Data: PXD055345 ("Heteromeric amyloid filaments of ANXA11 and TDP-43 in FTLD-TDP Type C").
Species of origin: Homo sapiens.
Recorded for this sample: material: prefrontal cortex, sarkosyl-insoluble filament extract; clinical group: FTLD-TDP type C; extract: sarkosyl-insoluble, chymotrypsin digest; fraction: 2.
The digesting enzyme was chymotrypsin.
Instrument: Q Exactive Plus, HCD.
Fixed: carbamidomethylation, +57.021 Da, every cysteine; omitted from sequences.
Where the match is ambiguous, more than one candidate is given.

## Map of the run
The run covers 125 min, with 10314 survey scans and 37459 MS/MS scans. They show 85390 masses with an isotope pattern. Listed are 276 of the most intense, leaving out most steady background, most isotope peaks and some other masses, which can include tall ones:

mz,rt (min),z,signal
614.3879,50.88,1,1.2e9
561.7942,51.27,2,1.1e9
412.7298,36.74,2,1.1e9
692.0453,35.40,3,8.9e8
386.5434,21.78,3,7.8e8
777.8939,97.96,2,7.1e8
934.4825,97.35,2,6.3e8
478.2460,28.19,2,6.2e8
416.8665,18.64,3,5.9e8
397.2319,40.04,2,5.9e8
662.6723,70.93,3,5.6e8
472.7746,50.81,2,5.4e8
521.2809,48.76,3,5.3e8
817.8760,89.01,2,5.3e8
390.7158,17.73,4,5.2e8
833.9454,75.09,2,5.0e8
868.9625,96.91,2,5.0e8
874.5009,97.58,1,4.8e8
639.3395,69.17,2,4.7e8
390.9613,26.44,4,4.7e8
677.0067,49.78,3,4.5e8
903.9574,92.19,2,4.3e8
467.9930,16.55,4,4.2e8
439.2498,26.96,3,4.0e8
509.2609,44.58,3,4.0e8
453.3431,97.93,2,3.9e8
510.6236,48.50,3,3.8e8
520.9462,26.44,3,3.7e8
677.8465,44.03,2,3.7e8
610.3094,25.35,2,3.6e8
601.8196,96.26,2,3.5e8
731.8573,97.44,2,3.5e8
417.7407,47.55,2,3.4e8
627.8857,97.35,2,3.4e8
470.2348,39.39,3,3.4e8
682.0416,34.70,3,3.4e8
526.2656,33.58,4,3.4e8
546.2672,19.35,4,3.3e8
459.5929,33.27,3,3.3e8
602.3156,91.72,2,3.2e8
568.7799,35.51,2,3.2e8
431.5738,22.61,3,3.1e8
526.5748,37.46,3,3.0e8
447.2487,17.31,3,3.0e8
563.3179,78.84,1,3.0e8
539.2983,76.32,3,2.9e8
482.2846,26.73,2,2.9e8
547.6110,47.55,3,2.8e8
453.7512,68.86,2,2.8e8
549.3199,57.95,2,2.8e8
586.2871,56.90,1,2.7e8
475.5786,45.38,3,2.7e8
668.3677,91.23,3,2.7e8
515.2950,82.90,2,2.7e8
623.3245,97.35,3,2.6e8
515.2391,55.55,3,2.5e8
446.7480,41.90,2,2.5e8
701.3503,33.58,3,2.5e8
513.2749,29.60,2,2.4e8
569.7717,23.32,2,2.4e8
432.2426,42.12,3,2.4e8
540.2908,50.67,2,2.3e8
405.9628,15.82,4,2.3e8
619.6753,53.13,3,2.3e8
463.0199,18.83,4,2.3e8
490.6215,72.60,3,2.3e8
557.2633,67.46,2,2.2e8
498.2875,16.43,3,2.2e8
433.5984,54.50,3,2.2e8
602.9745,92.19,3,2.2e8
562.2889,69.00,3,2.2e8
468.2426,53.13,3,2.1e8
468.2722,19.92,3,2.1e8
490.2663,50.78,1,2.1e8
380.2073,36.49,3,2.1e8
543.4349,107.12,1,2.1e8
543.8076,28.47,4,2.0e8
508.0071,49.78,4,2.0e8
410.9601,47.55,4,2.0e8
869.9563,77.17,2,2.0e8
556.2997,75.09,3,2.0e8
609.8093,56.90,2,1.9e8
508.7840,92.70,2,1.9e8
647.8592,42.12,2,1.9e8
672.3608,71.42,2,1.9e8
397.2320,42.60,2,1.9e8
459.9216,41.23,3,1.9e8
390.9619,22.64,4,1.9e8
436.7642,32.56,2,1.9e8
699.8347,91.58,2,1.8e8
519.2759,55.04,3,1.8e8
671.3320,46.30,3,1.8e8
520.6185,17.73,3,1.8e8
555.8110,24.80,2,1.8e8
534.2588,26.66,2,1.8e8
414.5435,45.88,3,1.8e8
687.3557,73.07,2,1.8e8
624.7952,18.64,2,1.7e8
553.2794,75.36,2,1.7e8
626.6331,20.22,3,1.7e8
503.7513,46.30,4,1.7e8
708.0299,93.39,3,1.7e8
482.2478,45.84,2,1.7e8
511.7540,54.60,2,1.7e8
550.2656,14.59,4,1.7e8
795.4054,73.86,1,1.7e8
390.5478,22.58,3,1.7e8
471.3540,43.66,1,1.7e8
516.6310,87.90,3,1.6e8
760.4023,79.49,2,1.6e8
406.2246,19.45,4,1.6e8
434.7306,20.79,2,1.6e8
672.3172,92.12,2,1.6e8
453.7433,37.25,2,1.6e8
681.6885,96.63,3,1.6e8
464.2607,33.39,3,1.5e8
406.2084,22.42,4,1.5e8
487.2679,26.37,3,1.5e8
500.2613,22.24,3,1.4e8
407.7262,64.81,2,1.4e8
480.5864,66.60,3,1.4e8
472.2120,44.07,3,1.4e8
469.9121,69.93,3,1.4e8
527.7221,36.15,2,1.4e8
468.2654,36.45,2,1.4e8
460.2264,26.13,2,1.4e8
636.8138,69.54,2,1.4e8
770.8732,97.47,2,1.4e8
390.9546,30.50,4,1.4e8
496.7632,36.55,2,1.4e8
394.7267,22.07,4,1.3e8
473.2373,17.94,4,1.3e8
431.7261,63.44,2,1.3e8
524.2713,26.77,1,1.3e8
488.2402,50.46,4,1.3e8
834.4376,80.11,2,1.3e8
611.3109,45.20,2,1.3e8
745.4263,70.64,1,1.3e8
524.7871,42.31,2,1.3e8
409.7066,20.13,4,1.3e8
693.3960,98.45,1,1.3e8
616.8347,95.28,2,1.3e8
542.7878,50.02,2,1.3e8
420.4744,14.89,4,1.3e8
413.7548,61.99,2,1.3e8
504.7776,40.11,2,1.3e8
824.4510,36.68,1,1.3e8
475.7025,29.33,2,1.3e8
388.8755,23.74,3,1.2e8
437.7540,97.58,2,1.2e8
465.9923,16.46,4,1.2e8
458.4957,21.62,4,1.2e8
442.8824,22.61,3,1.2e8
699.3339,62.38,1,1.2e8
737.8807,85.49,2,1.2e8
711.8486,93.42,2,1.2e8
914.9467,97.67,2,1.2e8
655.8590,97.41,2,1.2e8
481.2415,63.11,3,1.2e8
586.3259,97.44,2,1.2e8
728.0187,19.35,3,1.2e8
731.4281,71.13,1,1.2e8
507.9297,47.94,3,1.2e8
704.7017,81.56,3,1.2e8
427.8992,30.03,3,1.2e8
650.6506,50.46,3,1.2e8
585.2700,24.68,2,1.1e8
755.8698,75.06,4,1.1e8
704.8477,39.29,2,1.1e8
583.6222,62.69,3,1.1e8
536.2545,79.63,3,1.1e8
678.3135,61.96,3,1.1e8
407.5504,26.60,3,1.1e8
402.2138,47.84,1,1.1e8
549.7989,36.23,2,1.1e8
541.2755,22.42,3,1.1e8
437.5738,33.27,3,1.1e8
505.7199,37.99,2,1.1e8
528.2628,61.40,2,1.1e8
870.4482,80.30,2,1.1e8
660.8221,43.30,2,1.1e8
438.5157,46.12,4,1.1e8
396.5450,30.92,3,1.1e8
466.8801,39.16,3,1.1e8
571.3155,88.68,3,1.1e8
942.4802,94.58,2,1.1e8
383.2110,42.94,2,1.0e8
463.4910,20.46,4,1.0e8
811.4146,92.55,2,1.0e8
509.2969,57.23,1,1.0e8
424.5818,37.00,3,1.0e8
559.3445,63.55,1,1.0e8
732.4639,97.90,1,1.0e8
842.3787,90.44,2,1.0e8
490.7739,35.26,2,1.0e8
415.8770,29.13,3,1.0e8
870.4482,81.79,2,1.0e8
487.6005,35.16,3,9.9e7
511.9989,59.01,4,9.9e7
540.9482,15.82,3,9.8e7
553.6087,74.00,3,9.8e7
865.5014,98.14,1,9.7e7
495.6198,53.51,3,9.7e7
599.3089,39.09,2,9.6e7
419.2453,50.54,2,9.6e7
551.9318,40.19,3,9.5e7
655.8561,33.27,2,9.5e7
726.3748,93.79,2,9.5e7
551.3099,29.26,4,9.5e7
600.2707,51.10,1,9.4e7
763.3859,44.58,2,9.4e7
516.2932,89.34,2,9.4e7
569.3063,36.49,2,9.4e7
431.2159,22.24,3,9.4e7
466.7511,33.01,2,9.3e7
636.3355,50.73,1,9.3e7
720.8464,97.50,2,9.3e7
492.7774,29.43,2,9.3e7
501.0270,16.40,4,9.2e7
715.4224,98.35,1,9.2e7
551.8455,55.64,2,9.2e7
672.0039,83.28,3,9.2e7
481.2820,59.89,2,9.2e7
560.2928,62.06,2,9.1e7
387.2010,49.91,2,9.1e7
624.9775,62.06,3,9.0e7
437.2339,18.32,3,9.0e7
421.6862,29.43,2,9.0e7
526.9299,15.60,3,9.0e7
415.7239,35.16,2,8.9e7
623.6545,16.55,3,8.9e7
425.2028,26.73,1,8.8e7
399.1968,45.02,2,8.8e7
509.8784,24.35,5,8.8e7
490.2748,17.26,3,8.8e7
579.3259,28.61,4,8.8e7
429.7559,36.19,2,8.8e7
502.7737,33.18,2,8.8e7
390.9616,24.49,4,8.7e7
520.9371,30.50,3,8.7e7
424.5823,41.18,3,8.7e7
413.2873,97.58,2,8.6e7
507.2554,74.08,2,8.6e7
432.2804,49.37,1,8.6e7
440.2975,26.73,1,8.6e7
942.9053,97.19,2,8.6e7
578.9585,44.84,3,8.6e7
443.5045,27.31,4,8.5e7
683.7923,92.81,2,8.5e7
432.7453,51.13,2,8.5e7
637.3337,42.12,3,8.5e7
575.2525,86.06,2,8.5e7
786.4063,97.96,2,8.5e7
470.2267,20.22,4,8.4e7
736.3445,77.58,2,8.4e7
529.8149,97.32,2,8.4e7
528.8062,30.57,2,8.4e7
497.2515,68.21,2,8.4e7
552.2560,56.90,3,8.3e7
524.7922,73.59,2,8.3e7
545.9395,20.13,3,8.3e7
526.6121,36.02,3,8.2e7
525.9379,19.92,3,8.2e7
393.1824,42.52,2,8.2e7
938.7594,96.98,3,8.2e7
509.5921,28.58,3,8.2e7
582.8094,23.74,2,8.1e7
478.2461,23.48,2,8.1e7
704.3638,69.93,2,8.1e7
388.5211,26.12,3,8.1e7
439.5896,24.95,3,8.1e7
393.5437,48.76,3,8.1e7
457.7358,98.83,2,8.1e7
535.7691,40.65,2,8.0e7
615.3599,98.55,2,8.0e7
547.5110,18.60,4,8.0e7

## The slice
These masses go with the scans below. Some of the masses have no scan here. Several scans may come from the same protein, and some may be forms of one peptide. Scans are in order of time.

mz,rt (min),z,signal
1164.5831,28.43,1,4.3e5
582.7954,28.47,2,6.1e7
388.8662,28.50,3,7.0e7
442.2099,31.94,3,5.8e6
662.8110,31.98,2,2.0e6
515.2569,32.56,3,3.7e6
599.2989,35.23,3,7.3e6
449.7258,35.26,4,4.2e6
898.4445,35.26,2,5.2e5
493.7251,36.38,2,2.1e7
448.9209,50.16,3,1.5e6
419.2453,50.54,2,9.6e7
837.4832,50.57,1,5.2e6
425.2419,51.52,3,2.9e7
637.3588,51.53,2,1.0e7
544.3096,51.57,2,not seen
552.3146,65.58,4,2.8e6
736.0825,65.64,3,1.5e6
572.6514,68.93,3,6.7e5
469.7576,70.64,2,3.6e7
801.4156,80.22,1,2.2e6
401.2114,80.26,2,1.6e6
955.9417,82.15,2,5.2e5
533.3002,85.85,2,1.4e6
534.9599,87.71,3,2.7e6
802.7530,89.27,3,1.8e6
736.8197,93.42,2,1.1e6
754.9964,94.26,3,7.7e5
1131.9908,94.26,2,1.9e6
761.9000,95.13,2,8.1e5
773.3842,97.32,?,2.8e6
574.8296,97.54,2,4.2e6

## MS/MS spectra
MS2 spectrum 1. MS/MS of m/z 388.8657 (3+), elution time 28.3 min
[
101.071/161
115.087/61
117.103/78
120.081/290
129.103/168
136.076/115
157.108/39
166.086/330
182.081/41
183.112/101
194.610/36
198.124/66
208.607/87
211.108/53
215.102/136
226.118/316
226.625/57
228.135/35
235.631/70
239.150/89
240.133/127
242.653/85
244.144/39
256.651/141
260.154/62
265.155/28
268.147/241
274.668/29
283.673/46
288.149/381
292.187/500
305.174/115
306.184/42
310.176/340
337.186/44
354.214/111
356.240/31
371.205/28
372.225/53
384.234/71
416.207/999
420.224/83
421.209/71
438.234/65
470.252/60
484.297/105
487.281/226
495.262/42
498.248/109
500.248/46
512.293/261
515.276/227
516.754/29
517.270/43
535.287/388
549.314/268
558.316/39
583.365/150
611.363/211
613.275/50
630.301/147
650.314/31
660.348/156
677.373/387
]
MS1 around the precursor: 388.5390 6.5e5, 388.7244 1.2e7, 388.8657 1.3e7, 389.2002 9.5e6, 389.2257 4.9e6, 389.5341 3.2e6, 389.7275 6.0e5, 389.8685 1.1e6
Marked peaks:
416.207: b3
535.287: y4
288.149: b2
310.176: y2
268.147: y4++
515.276: b4
487.281: a4
101.071: Q immonium
630.301: b5
136.076: Y immonium
354.214: int PQK
498.248: b4-NH3
208.607: b3++
420.224: y3-H2O
421.209: y3-NH3
438.234: y3
260.154: a2
211.108: y3-NH3++
613.275: b5-NH3
182.081: y1
650.314: y5
Peptide: RMQVDPQKY - 0.99
Protein: Solute carrier family 25 member 3 (SLC25A3, Q00325)

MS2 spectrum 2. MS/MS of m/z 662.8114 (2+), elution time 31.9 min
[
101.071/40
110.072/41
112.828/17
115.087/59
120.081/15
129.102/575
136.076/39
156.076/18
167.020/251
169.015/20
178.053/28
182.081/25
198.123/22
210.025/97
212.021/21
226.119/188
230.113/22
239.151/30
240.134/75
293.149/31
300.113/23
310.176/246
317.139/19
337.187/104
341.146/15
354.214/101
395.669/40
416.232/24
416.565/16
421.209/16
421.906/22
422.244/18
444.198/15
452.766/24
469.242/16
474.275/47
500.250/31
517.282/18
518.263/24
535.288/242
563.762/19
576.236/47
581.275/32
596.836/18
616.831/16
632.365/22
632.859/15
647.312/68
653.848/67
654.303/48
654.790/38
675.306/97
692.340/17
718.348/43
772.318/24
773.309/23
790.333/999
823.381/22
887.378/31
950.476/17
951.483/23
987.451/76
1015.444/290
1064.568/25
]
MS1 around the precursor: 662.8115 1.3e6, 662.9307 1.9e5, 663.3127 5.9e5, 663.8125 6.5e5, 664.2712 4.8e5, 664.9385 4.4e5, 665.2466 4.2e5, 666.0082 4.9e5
Compared with scan 1, this peptide measures about 160.03 Da heavier. The peaks in common include scan 1's y1, y2 and y4. Shifted by that mass: that scan's b3 to 576.236 (b4 here), b4 to 675.306 (b5 here), b5 to 790.333 (b6 here).
Marked peaks:
790.333: b6
1015.444: b8
310.176: y2
535.288: y4
226.119: int PQ
354.214: int PQK
675.306: b5
987.451: a8
647.312: a5
654.303: precursor-NH3++
576.236: b4
395.669: b6++
101.071: Q immonium
136.076: Y immonium
887.378: b7
293.149: y2-NH3
182.081: y1
772.318: b6-H2O
518.263: y4-NH3
300.113: b2-NH3
773.309: b6-NH3
198.123: int PQ-CO
563.762: b9-NH3++
317.139: b2
421.209: y3-NH3
469.242: int DPQK
444.198: b7++
341.146: int DPQ
Peptide: CRMQVDPQKY - 0.99
Protein: Solute carrier family 25 member 3 (SLC25A3, Q00325)

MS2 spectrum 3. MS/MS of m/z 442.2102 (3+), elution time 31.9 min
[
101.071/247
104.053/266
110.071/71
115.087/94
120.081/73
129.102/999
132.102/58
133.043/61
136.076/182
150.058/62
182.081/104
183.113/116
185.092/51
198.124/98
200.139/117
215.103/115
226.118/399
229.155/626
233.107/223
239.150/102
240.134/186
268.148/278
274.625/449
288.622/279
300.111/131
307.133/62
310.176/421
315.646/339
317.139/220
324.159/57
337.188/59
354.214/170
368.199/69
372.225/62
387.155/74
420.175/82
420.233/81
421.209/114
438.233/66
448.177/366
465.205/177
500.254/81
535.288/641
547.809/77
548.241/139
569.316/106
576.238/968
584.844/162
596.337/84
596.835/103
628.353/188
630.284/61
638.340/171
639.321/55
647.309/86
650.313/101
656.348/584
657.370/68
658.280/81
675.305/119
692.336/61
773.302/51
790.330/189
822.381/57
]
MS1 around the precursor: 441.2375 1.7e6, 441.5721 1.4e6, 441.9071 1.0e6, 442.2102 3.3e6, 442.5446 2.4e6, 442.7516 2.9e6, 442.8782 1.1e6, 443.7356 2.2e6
The same neutral mass as scan 2, at another charge and at about the same time. Recurring here: that scan's b2, b4, b5, b6, y1, y2 and y4.
Marked peaks:
576.238: b4
535.288: y4
310.176: y2
448.177: b3
288.622: b4++
268.148: y4++
104.053: M immonium
101.071: Q immonium
317.139: b2
790.330: b6
136.076: Y immonium
354.214: int PQK
548.241: a4
300.111: b2-NH3
675.305: b5
421.209: y3-NH3
182.081: y1
650.313: y5
647.309: a5
658.280: b5-NH3
387.155: b6-NH3++
438.233: y3
133.043: a1
773.302: b6-NH3
Peptide: CRMQVDPQKY - 0.99
Protein: Solute carrier family 25 member 3 (SLC25A3, Q00325)

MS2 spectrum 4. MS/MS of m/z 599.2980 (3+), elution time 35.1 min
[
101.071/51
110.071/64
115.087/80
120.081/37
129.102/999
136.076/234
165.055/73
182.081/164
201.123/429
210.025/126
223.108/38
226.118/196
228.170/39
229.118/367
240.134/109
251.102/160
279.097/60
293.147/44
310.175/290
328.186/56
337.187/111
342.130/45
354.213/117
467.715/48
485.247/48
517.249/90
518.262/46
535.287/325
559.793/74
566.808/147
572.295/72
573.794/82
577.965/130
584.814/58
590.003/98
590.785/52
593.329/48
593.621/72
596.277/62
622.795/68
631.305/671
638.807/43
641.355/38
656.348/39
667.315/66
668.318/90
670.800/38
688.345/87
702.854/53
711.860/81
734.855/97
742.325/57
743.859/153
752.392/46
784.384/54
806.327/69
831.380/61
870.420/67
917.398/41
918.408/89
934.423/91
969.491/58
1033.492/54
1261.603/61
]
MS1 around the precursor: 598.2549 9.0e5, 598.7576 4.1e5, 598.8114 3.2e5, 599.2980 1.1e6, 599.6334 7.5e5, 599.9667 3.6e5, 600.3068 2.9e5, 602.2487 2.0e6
Relative to scan 3, the neutral mass is about 471.26 Da heavier. Recurring here: scan 3's y1, y2 and y4. Shifted by that mass: that scan's b6 to 1261.603 (b10 here).
Marked peaks:
631.305: b10++
201.123: a2
229.118: b2
535.287: y4
310.175: y2
136.076: Y immonium
226.118: int PQ
182.081: y1
743.859: b12++
577.965: precursor-CH4SO+++
354.213: int PQK
734.855: y11++
573.794: b9++
593.621: precursor-NH3+++
622.795: b10-NH3++
1261.603: b10
328.186: b3
784.384: y12++
702.854: y11-CH4SO++
101.071: Q immonium
518.262: y4-NH3
752.392: y12-CH4SO++
293.147: y2-NH3
228.170: int VK
Peptide: DLVKCRM(+15.99)QVDPQKY - 0.99
Protein: Solute carrier family 25 member 3 (SLC25A3, Q00325)

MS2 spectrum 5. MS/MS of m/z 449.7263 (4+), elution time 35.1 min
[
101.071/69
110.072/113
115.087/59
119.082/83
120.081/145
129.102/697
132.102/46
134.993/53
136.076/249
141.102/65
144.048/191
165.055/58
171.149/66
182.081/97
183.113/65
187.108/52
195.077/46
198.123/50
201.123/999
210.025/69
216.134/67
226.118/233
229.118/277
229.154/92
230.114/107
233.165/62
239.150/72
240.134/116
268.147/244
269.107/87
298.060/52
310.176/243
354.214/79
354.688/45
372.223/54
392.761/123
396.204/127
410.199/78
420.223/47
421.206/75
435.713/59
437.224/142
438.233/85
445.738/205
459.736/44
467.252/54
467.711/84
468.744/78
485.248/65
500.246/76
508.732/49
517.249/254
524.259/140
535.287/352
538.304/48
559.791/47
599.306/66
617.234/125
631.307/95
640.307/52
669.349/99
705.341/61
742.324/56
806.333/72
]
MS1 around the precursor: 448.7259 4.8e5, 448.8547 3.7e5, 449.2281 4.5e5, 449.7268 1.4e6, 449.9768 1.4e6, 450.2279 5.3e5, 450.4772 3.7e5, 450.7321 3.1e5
The same neutral mass as scan 4, at another charge and at about the same time. Recurring here: scan 4's b2, b10++, y1, y2 and y4.
Marked peaks:
201.123: a2
535.287: y4
229.118: b2
136.076: Y immonium
268.147: y4++
310.176: y2
524.259: b8++
182.081: y1
631.307: b10++
438.233: y3
354.214: int PQK
421.206: b10+++
101.071: Q immonium
420.223: y3-H2O
Peptide: DLVKCRM(+15.99)QVDPQKY - 0.90
Protein: Solute carrier family 25 member 3 (SLC25A3, Q00325)

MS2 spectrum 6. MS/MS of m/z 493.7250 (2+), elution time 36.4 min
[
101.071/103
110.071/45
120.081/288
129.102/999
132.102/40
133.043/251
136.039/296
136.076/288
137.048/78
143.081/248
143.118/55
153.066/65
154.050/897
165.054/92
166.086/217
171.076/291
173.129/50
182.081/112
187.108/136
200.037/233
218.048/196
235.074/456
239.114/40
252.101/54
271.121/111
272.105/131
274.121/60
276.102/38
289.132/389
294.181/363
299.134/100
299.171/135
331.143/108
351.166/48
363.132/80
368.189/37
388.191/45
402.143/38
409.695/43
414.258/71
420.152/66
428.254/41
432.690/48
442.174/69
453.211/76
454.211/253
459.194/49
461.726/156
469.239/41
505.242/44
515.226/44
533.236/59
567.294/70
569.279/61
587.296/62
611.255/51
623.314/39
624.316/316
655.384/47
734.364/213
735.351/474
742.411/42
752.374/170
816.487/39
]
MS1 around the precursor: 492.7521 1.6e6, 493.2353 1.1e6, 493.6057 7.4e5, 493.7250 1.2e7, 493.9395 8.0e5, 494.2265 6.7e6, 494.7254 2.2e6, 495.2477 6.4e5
Marked peaks:
735.351: y6-NH3
235.074: b2
294.181: y2
624.316: y5
171.076: b2-CH4SO
120.081: F immonium
454.211: y3
133.043: C(cam) immonium
166.086: y1
752.374: y6
461.726: precursor-CH4SO++
299.171: int QGL
331.143: int GLC
101.071: Q immonium
299.134: b3-CH4SO
363.132: b3
567.294: y4
420.152: b4
533.236: b5
515.226: b5-H2O
505.242: a5
469.239: b5-CH4SO
402.143: b4-H2O
Peptide: SM(+15.99)QGLCKF - 0.99
Protein: Solute carrier family 25 member 3 (SLC25A3, Q00325)

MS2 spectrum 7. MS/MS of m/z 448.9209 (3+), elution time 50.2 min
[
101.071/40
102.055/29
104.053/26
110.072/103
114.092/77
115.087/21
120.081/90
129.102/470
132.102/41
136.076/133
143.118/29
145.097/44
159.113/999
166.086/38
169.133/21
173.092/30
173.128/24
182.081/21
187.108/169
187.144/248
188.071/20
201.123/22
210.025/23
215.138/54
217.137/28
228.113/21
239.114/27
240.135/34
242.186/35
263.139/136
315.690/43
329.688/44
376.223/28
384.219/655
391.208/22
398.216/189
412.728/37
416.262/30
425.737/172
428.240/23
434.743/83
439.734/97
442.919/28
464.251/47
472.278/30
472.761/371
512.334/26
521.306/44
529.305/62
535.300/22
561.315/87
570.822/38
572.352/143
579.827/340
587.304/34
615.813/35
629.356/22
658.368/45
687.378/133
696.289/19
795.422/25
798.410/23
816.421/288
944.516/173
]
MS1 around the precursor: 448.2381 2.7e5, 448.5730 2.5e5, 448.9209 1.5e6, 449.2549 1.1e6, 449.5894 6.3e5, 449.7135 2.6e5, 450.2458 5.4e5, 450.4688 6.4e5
Marked peaks:
159.113: a2
472.761: y9++
579.827: y11++
816.421: y8
187.144: int TL-CO
944.516: y9
187.108: b2
572.352: y6
687.378: y7
529.305: y10++
215.138: int TL
464.251: y9-NH3++
570.822: y11-H2O++
242.186: int LK
472.278: int TLKE
416.262: y4
102.055: E immonium
442.919: precursor-H2O+++
173.128: int VT-CO
798.410: y8-H2O
201.123: int VT
629.356: y12++
Peptide: SVTLKEDGVRGLA - 0.99
Protein: Solute carrier family 25 member 3 (SLC25A3, Q00325)

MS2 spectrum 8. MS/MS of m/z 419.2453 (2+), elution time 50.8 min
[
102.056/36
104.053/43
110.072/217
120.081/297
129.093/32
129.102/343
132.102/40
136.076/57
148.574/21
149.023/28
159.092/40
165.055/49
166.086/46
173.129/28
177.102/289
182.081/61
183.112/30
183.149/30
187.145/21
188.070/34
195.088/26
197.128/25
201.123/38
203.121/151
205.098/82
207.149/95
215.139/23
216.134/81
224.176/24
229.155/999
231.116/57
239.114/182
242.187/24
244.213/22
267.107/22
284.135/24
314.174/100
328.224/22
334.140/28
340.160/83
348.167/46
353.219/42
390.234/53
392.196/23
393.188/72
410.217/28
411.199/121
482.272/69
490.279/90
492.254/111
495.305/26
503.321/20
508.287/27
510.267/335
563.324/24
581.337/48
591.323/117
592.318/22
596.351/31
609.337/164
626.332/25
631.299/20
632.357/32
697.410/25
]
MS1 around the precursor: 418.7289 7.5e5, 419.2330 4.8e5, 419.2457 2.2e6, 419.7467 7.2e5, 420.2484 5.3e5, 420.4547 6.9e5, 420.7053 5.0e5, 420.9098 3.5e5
Marked peaks:
229.155: y2
510.267: b5
110.072: H immonium
239.114: b2
609.337: b6
411.199: b4
591.323: b6-H2O
492.254: b5-H2O
340.160: b3
393.188: b4-H2O
482.272: a5
581.337: a6
132.102: y1
197.128: int VP
328.224: y3
Peptide: THTAVVPL - 0.99
Protein: a variant or close relative of Solute carrier family 25 member 3 (SLC25A3, Q00325)

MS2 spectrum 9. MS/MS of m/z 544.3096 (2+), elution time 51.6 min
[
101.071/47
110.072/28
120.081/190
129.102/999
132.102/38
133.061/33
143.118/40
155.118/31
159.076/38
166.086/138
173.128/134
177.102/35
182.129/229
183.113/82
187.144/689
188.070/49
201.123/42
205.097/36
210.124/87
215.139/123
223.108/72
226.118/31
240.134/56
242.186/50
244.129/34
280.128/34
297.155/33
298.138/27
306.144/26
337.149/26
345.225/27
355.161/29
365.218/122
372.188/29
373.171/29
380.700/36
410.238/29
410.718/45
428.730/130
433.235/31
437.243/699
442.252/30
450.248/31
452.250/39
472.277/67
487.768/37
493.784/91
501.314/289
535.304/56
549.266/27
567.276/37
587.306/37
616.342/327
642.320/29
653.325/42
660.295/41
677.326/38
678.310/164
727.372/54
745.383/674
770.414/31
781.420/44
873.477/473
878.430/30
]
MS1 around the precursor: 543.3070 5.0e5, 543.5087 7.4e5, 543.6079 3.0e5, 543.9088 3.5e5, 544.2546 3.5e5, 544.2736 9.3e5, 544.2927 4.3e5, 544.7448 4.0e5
Marked peaks:
437.243: y8++
187.144: a2
745.383: y7
873.477: y8
616.342: y6
501.314: y5
428.730: y8-NH3++
215.139: b2
493.784: y9++
472.277: b4
535.304: precursor-H2O++
727.372: y7-H2O
242.186: int LK
132.102: y1
587.306: b5
450.248: b8++
373.171: int KED
355.161: int KED-H2O
345.225: y3
Peptide: TLKEDGVRGL - 0.99
Protein: Solute carrier family 25 member 3 (SLC25A3, Q00325)

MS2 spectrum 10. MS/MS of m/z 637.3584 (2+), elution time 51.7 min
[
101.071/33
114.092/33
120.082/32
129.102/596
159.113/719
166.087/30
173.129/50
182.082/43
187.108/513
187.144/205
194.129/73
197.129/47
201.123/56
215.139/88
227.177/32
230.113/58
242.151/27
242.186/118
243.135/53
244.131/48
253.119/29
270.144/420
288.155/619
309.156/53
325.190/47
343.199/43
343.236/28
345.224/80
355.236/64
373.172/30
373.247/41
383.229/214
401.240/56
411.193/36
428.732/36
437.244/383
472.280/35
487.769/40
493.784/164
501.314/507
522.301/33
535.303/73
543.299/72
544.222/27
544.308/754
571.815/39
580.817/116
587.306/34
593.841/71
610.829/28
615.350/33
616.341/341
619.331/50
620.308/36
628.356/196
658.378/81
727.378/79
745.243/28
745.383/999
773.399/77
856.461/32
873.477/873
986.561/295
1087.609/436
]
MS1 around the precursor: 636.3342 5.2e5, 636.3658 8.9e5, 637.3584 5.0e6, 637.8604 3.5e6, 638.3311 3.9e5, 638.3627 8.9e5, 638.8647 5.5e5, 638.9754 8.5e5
Relative to scan 7, the neutral mass is about 71.04 Da lighter. Recurring here: scan 7's b2. Shifted by that mass: scan 7's y4 to 345.224 (y3 here), y6 to 501.314 (y5 here), y7 to 616.341 (y6 here), y8 to 745.383 (y7 here), y9 to 873.477 (y8 here).
Marked peaks:
745.383: y7
873.477: y8
544.308: y10++
159.113: a2
288.155: b3
187.108: b2
501.314: y5
1087.609: y10
270.144: b3-H2O
437.244: y8++
616.341: y6
986.561: y9
383.229: b4-H2O
187.144: int TL-CO
628.356: precursor-H2O++
493.784: y9++
242.186: int LK
215.139: int TL
658.378: b6
345.224: y3
727.378: y7-H2O
773.399: b7
535.303: y10-H2O++
543.299: b10++
593.841: y11++
401.240: b4
201.123: int VT
173.129: int VT-CO
197.129: int TL-H2O
571.815: b11++
428.732: y8-NH3++
472.280: int TLKE
114.092: y1-H2O
373.172: int KED
343.236: int TLK
Peptide: SVTLKEDGVRGL - 0.99
Protein: Solute carrier family 25 member 3 (SLC25A3, Q00325)

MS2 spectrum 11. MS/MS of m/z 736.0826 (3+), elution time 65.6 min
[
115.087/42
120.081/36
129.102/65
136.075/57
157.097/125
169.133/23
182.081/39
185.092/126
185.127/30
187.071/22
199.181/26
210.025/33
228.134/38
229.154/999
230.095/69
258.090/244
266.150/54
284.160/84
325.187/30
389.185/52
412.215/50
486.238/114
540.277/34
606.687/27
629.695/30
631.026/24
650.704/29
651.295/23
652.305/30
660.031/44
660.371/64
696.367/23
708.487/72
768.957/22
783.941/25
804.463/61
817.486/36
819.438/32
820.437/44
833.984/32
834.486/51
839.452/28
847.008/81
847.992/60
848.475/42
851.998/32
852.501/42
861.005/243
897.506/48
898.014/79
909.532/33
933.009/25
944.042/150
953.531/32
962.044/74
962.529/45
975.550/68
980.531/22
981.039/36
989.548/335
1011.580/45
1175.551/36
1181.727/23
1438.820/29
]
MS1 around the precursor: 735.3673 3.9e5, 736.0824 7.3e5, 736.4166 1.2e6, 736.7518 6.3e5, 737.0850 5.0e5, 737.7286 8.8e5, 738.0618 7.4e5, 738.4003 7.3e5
Marked peaks:
229.154: y2
989.548: b18++
258.090: int PC
861.005: b16++
185.092: b2
157.097: a2
486.238: y4
284.160: b3
898.014: y16++
962.044: y17++
230.095: int PC-CO
804.463: b15++
266.150: b3-H2O
389.185: y3
834.486: y15++ isotope
412.215: b4
1011.580: y18++
852.501: b16-H2O++ isotope
228.134: int VQ
981.039: b18-NH3++
540.277: b5
909.532: b17++
833.984: y15++
851.998: b16-H2O++
953.531: y17-NH3++
325.187: int PVQ
696.367: b7
187.071: int GE
Peptide: SPVQQGVIIKRKSGEIPCPL - 0.90
Protein: PiggyBac transposable element-derived protein 5 (PGBD5, Q8N414)

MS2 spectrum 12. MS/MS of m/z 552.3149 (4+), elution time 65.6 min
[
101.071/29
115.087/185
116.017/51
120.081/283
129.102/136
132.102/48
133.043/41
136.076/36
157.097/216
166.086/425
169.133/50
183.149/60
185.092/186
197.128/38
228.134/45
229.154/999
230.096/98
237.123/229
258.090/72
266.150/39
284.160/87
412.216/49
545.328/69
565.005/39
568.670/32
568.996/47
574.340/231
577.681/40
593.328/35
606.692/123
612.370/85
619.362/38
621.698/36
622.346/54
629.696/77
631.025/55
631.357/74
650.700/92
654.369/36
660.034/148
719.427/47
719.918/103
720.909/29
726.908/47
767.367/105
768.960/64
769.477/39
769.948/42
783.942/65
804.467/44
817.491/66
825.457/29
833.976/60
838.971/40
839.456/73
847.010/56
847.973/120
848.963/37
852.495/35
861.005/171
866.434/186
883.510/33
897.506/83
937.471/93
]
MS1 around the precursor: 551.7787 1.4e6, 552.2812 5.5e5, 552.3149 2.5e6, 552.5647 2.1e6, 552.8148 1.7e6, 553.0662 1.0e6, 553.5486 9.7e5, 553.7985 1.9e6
The same neutral mass as scan 11, at another charge and at about the same time. Shared peaks include scan 11's b2, b3, b4, b15++, b16++ and y2.
Marked peaks:
229.154: y2
574.340: b16+++
157.097: a2
185.092: b2
861.005: b16++
660.034: b18+++
606.692: b17+++
767.367: y7-H2O
284.160: b3
412.216: b4
132.102: y1
804.467: b15++
133.043: C(cam) immonium
266.150: b3-H2O
852.495: b16-NH3++
101.071: Q immonium
Peptide: SPVQQGVIIKRKSGEIPCPL - 0.90
Protein: PiggyBac transposable element-derived protein 5 (PGBD5, Q8N414)

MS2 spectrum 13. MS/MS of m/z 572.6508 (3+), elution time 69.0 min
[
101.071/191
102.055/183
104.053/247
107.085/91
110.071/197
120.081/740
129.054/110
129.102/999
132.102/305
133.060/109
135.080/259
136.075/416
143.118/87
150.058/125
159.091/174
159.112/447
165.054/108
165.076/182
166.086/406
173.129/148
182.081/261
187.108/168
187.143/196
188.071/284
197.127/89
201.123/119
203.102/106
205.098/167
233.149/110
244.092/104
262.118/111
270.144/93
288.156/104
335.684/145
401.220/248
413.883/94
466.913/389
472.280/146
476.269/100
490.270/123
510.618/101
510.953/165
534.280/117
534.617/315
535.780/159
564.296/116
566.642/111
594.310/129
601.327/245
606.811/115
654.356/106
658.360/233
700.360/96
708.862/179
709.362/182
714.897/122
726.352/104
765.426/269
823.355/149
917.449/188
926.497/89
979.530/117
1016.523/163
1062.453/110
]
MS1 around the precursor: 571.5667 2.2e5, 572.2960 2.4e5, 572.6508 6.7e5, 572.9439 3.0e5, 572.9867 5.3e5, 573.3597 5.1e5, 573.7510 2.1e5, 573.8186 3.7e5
Against scan 7, this peptide measures about 371.19 Da heavier. Recurring here: that scan's b2. Moved by the same mass, divided by the ion's charge: scan 7's y9++ to 658.360 (y12++ here), y10++ to 714.897 (y13++ here), y11++ to 765.426 (y14++ here).
Marked peaks:
159.112: a2
765.426: y14++
658.360: y12++
102.055: E immonium
159.091: W immonium
187.108: b2
205.098: y1
510.953: y14+++ isotope
472.280: y9++
594.310: y11++
714.897: y13++
262.118: y2
288.156: b3
510.618: y14+++
270.144: b3-H2O
Peptide: SVTLKEDGVRGLAKGW - 0.90
Protein: Solute carrier family 25 member 3 (SLC25A3, Q00325)

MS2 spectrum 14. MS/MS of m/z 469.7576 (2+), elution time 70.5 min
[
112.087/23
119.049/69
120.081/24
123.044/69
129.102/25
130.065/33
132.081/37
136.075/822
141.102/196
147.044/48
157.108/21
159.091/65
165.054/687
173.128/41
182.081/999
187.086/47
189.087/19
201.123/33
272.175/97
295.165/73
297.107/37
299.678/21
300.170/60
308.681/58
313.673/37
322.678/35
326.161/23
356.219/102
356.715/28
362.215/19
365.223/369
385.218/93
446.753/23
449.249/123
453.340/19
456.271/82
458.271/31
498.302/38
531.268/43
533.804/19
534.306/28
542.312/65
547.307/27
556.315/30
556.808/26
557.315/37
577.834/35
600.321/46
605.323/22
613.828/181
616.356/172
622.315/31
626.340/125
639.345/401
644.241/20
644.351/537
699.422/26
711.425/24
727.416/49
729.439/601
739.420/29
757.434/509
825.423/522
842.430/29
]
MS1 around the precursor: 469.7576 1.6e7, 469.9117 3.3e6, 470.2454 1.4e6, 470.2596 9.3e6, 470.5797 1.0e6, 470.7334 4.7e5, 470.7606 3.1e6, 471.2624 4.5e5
Marked peaks:
182.081: y1
136.075: Y immonium
729.439: a6
644.351: b5
825.423: y6
757.434: b6
639.345: y5
616.356: a5
626.340: b5-H2O
272.175: a2
456.271: b3
295.165: y2
159.091: W immonium
300.170: b2
531.268: int WRTS
173.128: int SL-CO
557.315: b4
313.673: b5-H2O++
322.678: b5++
201.123: int SL
458.271: int RTSL
622.315: y5-NH3
739.420: b6-H2O
112.087: R-NH3 immonium
189.087: int TS
Peptide: LWRTSLY - 0.95
Protein: Solute carrier family 25 member 3 (SLC25A3, Q00325)

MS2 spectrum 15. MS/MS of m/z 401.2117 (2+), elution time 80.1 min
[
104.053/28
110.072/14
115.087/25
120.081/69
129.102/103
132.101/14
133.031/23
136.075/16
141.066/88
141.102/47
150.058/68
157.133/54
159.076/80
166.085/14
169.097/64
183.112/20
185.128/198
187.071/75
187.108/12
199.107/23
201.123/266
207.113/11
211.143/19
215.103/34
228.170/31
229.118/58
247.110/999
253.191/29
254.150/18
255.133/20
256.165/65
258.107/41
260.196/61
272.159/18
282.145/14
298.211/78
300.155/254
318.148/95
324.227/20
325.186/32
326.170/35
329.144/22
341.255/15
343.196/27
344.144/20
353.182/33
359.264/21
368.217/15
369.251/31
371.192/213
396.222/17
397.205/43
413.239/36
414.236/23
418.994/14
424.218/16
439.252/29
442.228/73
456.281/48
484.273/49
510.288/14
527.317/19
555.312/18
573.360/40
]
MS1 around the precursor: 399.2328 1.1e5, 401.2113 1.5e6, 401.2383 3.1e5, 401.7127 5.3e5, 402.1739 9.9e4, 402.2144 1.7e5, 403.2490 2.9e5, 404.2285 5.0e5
Marked peaks:
247.110: y2
201.123: int DI-CO
300.155: b3
371.192: b4
185.128: int IA
318.148: y3
159.076: a2
298.211: int IAL
187.071: b2
150.058: y1
256.165: int ALA
169.097: int AP
229.118: int DI
157.133: int IA-CO
484.273: b5
456.281: a5
141.102: int AP-CO
413.239: int DIAL
353.182: b4-H2O
369.251: int IALA
104.053: M immonium
343.196: a4
527.317: a6
272.159: a3
555.312: b6
282.145: b3-H2O
Peptide: ADIALAPM - 0.98
Protein: Solute carrier family 25 member 3 (SLC25A3, Q00325)

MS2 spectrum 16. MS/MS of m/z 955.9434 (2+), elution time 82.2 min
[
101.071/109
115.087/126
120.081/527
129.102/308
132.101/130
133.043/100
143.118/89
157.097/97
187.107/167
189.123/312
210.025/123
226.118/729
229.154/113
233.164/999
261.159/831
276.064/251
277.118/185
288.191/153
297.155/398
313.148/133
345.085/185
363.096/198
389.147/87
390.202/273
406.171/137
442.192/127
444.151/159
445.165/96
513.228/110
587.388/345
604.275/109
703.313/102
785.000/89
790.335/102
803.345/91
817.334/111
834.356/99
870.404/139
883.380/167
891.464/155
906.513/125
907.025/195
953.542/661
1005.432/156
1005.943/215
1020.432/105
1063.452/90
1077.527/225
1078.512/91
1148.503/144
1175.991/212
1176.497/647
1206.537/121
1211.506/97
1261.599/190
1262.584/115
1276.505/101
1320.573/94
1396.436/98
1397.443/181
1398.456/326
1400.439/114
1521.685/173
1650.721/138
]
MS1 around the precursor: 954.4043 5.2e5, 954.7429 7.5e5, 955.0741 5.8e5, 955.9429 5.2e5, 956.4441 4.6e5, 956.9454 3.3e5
Marked peaks:
233.164: a2
261.159: b2
120.081: F immonium
189.123: y2
390.202: b3
1077.527: y10
363.096: int CDS
1261.599: b11
345.085: int CDS-H2O
1521.685: y14
891.464: y8
288.191: y3
1148.503: b10
1650.721: y15
132.101: y1
817.334: b7-NH3
1020.432: b9
133.043: C(cam) immonium
834.356: b7
445.165: int ESNN
803.345: b14-H2O++
389.147: int ICD
Peptide: IFESNNEGEKICDSVGL - 0.99
Protein: DCC-interacting protein 13-alpha (APPL1, Q9UKG1)

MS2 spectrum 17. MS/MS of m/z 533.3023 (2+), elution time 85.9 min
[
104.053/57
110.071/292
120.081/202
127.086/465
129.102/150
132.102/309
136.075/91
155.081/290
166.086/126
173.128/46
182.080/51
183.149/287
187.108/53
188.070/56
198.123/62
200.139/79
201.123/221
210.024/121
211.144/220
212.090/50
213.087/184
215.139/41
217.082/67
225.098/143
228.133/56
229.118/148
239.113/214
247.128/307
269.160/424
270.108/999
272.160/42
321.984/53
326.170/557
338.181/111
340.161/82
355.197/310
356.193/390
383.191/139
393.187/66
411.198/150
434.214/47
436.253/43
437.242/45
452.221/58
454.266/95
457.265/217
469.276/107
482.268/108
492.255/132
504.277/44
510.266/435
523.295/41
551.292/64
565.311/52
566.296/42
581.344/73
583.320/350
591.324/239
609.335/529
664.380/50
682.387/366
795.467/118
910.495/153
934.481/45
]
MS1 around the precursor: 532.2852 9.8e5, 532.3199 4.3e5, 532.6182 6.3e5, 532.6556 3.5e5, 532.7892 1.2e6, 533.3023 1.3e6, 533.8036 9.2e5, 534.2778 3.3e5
Compared with scan 8, the neutral mass is about 228.11 Da heavier. Recurring here: scan 8's b2, b3, b4, b5, b6 and y1. Moved by the same mass: scan 8's y2 to 457.265 (y4 here).
Marked peaks:
326.170: int PLD
609.335: b6
510.266: b5
132.102: y1
247.128: y2
110.071: H immonium
591.324: b6-H2O
457.265: y4
239.113: b2
411.198: b4
229.118: y2-H2O
492.255: b5-H2O
482.268: a5
340.161: b3
581.344: a6
393.187: b4-H2O
272.160: int TAV
Peptide: THTAVVPLDL - 0.99
Protein: a variant or close relative of Solute carrier family 25 member 3 (SLC25A3, Q00325)
Apparently also in the isolation window: GPDLVNISHL, 2+, precursor 532.79. Ions: b2 155.081, y2 269.160, b3 270.108, y3 356.193, b4 383.191, y4 469.276, y5 583.320, y6 682.387, y7 795.467, y8 910.495

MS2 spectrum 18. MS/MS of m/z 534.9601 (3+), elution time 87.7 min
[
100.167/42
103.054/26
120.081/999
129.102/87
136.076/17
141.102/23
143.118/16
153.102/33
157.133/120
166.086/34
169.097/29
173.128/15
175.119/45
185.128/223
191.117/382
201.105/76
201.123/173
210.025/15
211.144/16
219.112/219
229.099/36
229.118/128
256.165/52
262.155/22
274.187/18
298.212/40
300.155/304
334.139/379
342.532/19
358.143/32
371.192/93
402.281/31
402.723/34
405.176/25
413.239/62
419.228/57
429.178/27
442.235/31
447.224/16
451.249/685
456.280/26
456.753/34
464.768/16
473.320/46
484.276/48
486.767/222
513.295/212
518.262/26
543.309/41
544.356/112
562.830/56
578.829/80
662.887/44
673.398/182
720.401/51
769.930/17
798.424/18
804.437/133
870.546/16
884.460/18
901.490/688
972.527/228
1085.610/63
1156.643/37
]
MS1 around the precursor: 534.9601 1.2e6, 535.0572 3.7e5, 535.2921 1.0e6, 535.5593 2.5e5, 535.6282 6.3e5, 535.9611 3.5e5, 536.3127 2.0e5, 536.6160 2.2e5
Marked peaks:
120.081: F immonium
901.490: y8
451.249: y8++
191.117: a2
334.139: b3
300.155: int ADI
972.527: y9
185.128: int IA
486.767: y9++
219.112: b2
673.398: y6
201.123: int DI-CO
804.437: y7
229.118: int DI
157.133: int IA-CO
544.356: y5
371.192: int ADIA
578.829: y11++
201.105: int PM-CO
1085.610: y10
413.239: int DIAL
419.228: a4
256.165: int ALA
473.320: y4
175.119: y1
543.309: y10++
298.212: int IAL
1156.643: y11
229.099: int PM
402.723: y7++
358.143: int PME
402.281: y3
169.097: int AP
429.178: int APME
518.262: b5
141.102: int AP-CO
884.460: y8-NH3
274.187: y2
447.224: b4
Peptide: FADIALAPMEAAKVR - 0.99
Protein: Solute carrier family 25 member 3 (SLC25A3, Q00325)

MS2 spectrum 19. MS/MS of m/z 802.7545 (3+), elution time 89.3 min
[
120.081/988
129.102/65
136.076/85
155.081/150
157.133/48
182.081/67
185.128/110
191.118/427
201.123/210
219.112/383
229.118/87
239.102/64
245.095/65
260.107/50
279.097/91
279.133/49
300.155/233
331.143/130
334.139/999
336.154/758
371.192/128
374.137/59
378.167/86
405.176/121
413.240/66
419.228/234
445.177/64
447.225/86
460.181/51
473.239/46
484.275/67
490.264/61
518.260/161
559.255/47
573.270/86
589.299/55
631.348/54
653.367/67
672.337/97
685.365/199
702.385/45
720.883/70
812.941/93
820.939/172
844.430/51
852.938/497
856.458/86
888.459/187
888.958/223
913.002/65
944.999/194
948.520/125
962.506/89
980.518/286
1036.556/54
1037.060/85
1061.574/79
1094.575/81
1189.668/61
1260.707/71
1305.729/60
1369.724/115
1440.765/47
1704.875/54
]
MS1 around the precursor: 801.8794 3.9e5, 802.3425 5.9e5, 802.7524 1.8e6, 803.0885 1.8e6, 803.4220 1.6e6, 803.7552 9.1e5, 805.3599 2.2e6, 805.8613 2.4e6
Compared with scan 18, this peptide measures about 803.38 Da heavier. The peaks in common include that scan's b2, b3, b4 and b5. Moved by the same mass, divided by the ion's charge: scan 18's y8 to 1704.875 (y15 here), y8++ to 852.938 (y15++ here), y9++ to 888.459 (y16++ here), y10++ to 944.999 (y17++ here), y11++ to 980.518 (y18++ here).
Marked peaks:
334.139: b3
120.081: F immonium
336.154: y3
852.938: y15++
191.118: a2
219.112: b2
980.518: y18++
419.228: a4
300.155: int ADI
888.958: y16++ isotope
201.123: int DI-CO
944.999: y17++
888.459: y16++
820.939: y15-CH4SO++
518.260: b5
155.081: int PG
371.192: int ADIA
948.520: y18-CH4SO++
185.128: int IA
962.506: y8
229.118: int DI
447.225: b4
856.458: y16-CH4SO++
136.076: Y immonium
1037.060: y19++
1094.575: y20++
1061.574: y9
1260.707: y11
182.081: y1
413.240: int DIAL
245.095: int PM(+15.99)
913.002: y17-CH4SO++
445.177: int APM(+15.99)E
239.102: y2
490.264: a5
1189.668: y10
374.137: int PM(+15.99)E
1704.875: y15
631.348: b6
844.430: y15-NH3++
157.133: int IA-CO
473.239: y8-NH3++
702.385: b7
Peptide: FADIALAPM(+15.99)EAAKVRIQTQPGY - 0.99
Protein: Solute carrier family 25 member 3 (SLC25A3, Q00325)

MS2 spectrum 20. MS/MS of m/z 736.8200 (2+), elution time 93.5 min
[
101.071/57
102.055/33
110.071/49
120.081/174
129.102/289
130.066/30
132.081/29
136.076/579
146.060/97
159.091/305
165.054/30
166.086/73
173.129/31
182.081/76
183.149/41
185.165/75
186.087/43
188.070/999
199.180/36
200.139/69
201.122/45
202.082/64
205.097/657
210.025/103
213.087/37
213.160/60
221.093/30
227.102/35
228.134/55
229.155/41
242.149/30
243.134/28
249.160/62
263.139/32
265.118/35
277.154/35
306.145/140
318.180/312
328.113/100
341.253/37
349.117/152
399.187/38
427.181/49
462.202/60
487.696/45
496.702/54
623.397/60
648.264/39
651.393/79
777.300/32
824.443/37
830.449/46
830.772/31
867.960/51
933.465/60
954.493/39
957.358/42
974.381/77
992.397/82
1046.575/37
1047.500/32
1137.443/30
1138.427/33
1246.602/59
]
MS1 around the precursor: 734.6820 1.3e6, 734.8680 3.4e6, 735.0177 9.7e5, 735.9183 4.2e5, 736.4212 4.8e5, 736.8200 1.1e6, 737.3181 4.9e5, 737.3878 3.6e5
Marked peaks:
205.097: y1
136.076: Y immonium
318.180: y2
159.091: W immonium
349.117: b3
992.397: b9
974.381: b9-H2O
202.082: b2
462.202: b4
648.264: b6
1138.427: b10-NH3
102.055: E immonium
777.300: b7
1137.443: b10-H2O
Peptide: SNM(+15.99)LGEENTYLW - 0.99
Protein: Solute carrier family 25 member 3 (SLC25A3, Q00325)

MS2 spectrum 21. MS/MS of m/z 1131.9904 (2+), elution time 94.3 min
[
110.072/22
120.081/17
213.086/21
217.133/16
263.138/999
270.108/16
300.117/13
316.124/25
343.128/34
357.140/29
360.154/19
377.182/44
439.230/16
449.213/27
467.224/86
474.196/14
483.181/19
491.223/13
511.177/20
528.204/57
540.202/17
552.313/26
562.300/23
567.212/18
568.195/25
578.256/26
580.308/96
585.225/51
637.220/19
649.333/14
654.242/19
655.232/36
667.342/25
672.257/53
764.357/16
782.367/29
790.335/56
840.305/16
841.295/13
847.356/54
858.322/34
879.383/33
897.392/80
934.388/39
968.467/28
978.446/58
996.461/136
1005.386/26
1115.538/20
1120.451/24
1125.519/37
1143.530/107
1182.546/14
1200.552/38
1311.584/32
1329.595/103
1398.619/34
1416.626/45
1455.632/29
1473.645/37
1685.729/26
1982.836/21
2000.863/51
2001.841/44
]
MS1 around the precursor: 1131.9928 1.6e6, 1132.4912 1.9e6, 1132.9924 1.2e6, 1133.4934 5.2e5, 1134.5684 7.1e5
Marked peaks:
263.138: y2
996.461: b9
1143.530: b10
1329.595: b12
580.308: b5
467.224: b4
897.392: b8
978.446: b9-H2O
528.204: int PDSGGN
790.335: y8
847.356: y9
1416.626: b13
377.182: y3
934.388: y10
1200.552: b11
1473.645: b14
1125.519: b10-H2O
1398.619: b13-H2O
879.383: b8-H2O
1311.584: b12-H2O
782.367: b7
357.140: int SGPD
1455.632: b14-H2O
968.467: a9
449.213: b4-H2O
578.256: y6
1685.729: b16
552.313: a5
667.342: b6
316.124: int SGGN
1120.451: y12
562.300: b5-H2O
110.072: H immonium
1982.836: b20-H2O
213.086: int PD
1115.538: a10
360.154: y3-NH3
120.081: F immonium
439.230: a4
270.108: int GPD
764.357: b7-H2O
474.196: y5-NH3
1182.546: b11-H2O
649.333: b6-H2O
491.223: y5
300.117: int PDS
Peptide: ESLHISDDVFGESGPDSGGNPF - 0.99
Protein: PiggyBac transposable element-derived protein 5 (PGBD5, Q8N414)

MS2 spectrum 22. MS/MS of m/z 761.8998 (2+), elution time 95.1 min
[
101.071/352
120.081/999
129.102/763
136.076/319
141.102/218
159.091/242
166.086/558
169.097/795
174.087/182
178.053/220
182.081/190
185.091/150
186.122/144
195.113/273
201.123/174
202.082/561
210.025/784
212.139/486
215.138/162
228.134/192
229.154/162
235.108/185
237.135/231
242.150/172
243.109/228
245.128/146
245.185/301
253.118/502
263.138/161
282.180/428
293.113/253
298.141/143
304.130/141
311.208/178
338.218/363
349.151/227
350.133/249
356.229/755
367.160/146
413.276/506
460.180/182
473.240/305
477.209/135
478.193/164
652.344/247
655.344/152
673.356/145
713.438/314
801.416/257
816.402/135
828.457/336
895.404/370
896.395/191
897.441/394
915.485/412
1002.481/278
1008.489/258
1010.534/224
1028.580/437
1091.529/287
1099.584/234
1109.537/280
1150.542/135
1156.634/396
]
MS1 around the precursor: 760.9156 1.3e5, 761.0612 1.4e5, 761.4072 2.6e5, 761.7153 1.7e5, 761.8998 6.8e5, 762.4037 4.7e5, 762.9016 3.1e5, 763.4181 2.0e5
Marked peaks:
120.081: F immonium
356.229: b3
166.086: y1
253.118: y2
1028.580: b9
915.485: b8
1156.634: b10
338.218: b3-H2O
101.071: Q immonium
828.457: b7
713.438: b6
473.240: int PFLD
350.133: y3-NH3
349.151: y3-H2O
235.108: y2-H2O
478.193: y4-NH3
367.160: y3
673.356: int PFLDSL
1150.542: y10-NH3
477.209: y4-H2O
Peptide: KVQPFLDSLQNSF - 0.99
Protein: PiggyBac transposable element-derived protein 5 (PGBD5, Q8N414)

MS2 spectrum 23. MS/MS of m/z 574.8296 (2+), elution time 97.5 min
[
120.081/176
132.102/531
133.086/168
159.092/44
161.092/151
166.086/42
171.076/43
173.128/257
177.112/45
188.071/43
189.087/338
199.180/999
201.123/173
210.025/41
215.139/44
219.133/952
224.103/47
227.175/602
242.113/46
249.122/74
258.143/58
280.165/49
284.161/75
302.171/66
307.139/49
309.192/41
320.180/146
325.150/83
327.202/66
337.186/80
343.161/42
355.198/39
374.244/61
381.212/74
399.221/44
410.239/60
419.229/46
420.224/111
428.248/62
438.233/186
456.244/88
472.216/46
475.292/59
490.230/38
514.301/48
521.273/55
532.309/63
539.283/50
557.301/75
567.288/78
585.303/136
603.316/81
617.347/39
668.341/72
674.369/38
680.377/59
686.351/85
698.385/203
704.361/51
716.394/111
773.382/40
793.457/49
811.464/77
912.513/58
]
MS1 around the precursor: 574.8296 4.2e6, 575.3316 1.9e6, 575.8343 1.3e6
Marked peaks:
199.180: a2
219.133: y2
227.175: b2
132.102: y1
189.087: int TS
698.385: b7-H2O
120.081: F immonium
201.123: y2-H2O
161.092: int TS-CO
320.180: y3
716.394: b7
811.464: b8-H2O
249.122: int FT
302.171: y3-H2O
532.309: b5
374.244: b3
475.292: b4
912.513: b9-H2O
514.301: b5-H2O
224.103: int GPS-H2O
242.113: int GPS
419.229: int IFTG
399.221: int PSIT
215.139: int IT
171.076: int TS-H2O
343.161: int TGPS
355.198: int GPSI
617.347: y6
674.369: y7
Peptide: IIFTGPSITSL - 0.99
Protein: PiggyBac transposable element-derived protein 5 (PGBD5, Q8N414)

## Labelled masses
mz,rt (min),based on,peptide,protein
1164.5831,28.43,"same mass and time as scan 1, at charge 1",RMQVDPQKY,SLC25A3
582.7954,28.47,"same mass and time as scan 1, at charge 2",RMQVDPQKY,SLC25A3
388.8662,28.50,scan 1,RMQVDPQKY,SLC25A3
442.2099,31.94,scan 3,CRMQVDPQKY,SLC25A3
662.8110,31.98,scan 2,CRMQVDPQKY,SLC25A3
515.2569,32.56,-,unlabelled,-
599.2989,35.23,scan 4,DLVKCRM(+15.99)QVDPQKY,SLC25A3
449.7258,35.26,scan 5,DLVKCRM(+15.99)QVDPQKY,SLC25A3
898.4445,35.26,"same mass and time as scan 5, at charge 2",DLVKCRM(+15.99)QVDPQKY,SLC25A3
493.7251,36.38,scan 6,SM(+15.99)QGLCKF,SLC25A3
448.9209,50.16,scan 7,SVTLKEDGVRGLA,SLC25A3
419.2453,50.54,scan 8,THTAVVPL,a variant or close relative of SLC25A3
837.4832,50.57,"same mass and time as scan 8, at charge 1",THTAVVPL,a variant or close relative of SLC25A3
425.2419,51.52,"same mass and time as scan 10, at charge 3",SVTLKEDGVRGL,SLC25A3
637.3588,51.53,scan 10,SVTLKEDGVRGL,SLC25A3
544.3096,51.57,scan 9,TLKEDGVRGL,SLC25A3
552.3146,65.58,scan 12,SPVQQGVIIKRKSGEIPCPL,PGBD5
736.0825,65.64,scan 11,SPVQQGVIIKRKSGEIPCPL,PGBD5
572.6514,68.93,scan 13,SVTLKEDGVRGLAKGW,SLC25A3
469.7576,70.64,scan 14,LWRTSLY,SLC25A3
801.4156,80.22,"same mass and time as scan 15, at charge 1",ADIALAPM,SLC25A3
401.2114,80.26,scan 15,ADIALAPM,SLC25A3
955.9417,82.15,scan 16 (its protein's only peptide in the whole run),IFESNNEGEKICDSVGL,APPL1 (rests on one peptide)
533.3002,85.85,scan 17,THTAVVPLDL,a variant or close relative of SLC25A3
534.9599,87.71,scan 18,FADIALAPMEAAKVR,SLC25A3
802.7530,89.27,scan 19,FADIALAPM(+15.99)EAAKVRIQTQPGY,SLC25A3
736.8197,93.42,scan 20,SNM(+15.99)LGEENTYLW,SLC25A3
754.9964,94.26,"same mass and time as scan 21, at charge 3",ESLHISDDVFGESGPDSGGNPF,PGBD5
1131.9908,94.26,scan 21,ESLHISDDVFGESGPDSGGNPF,PGBD5
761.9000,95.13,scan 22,KVQPFLDSLQNSF,PGBD5
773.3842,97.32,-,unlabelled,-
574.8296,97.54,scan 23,IIFTGPSITSL,PGBD5

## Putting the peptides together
- Scans 1, 2, 3, 4, 5, 6, 7, 8, 9, 10, 13, 14, 15, 17, 18, 19 and 20: 15 peptides of Solute carrier family 25 member 3 (SLC25A3, Q00325) or of its close relatives.
- Scans 11, 12, 21, 22 and 23: 4 peptides of PiggyBac transposable element-derived protein 5 (PGBD5, Q8N414). These scans cover residues 24-45, 231-243, 339-349 and 420-439 of its 524 residues.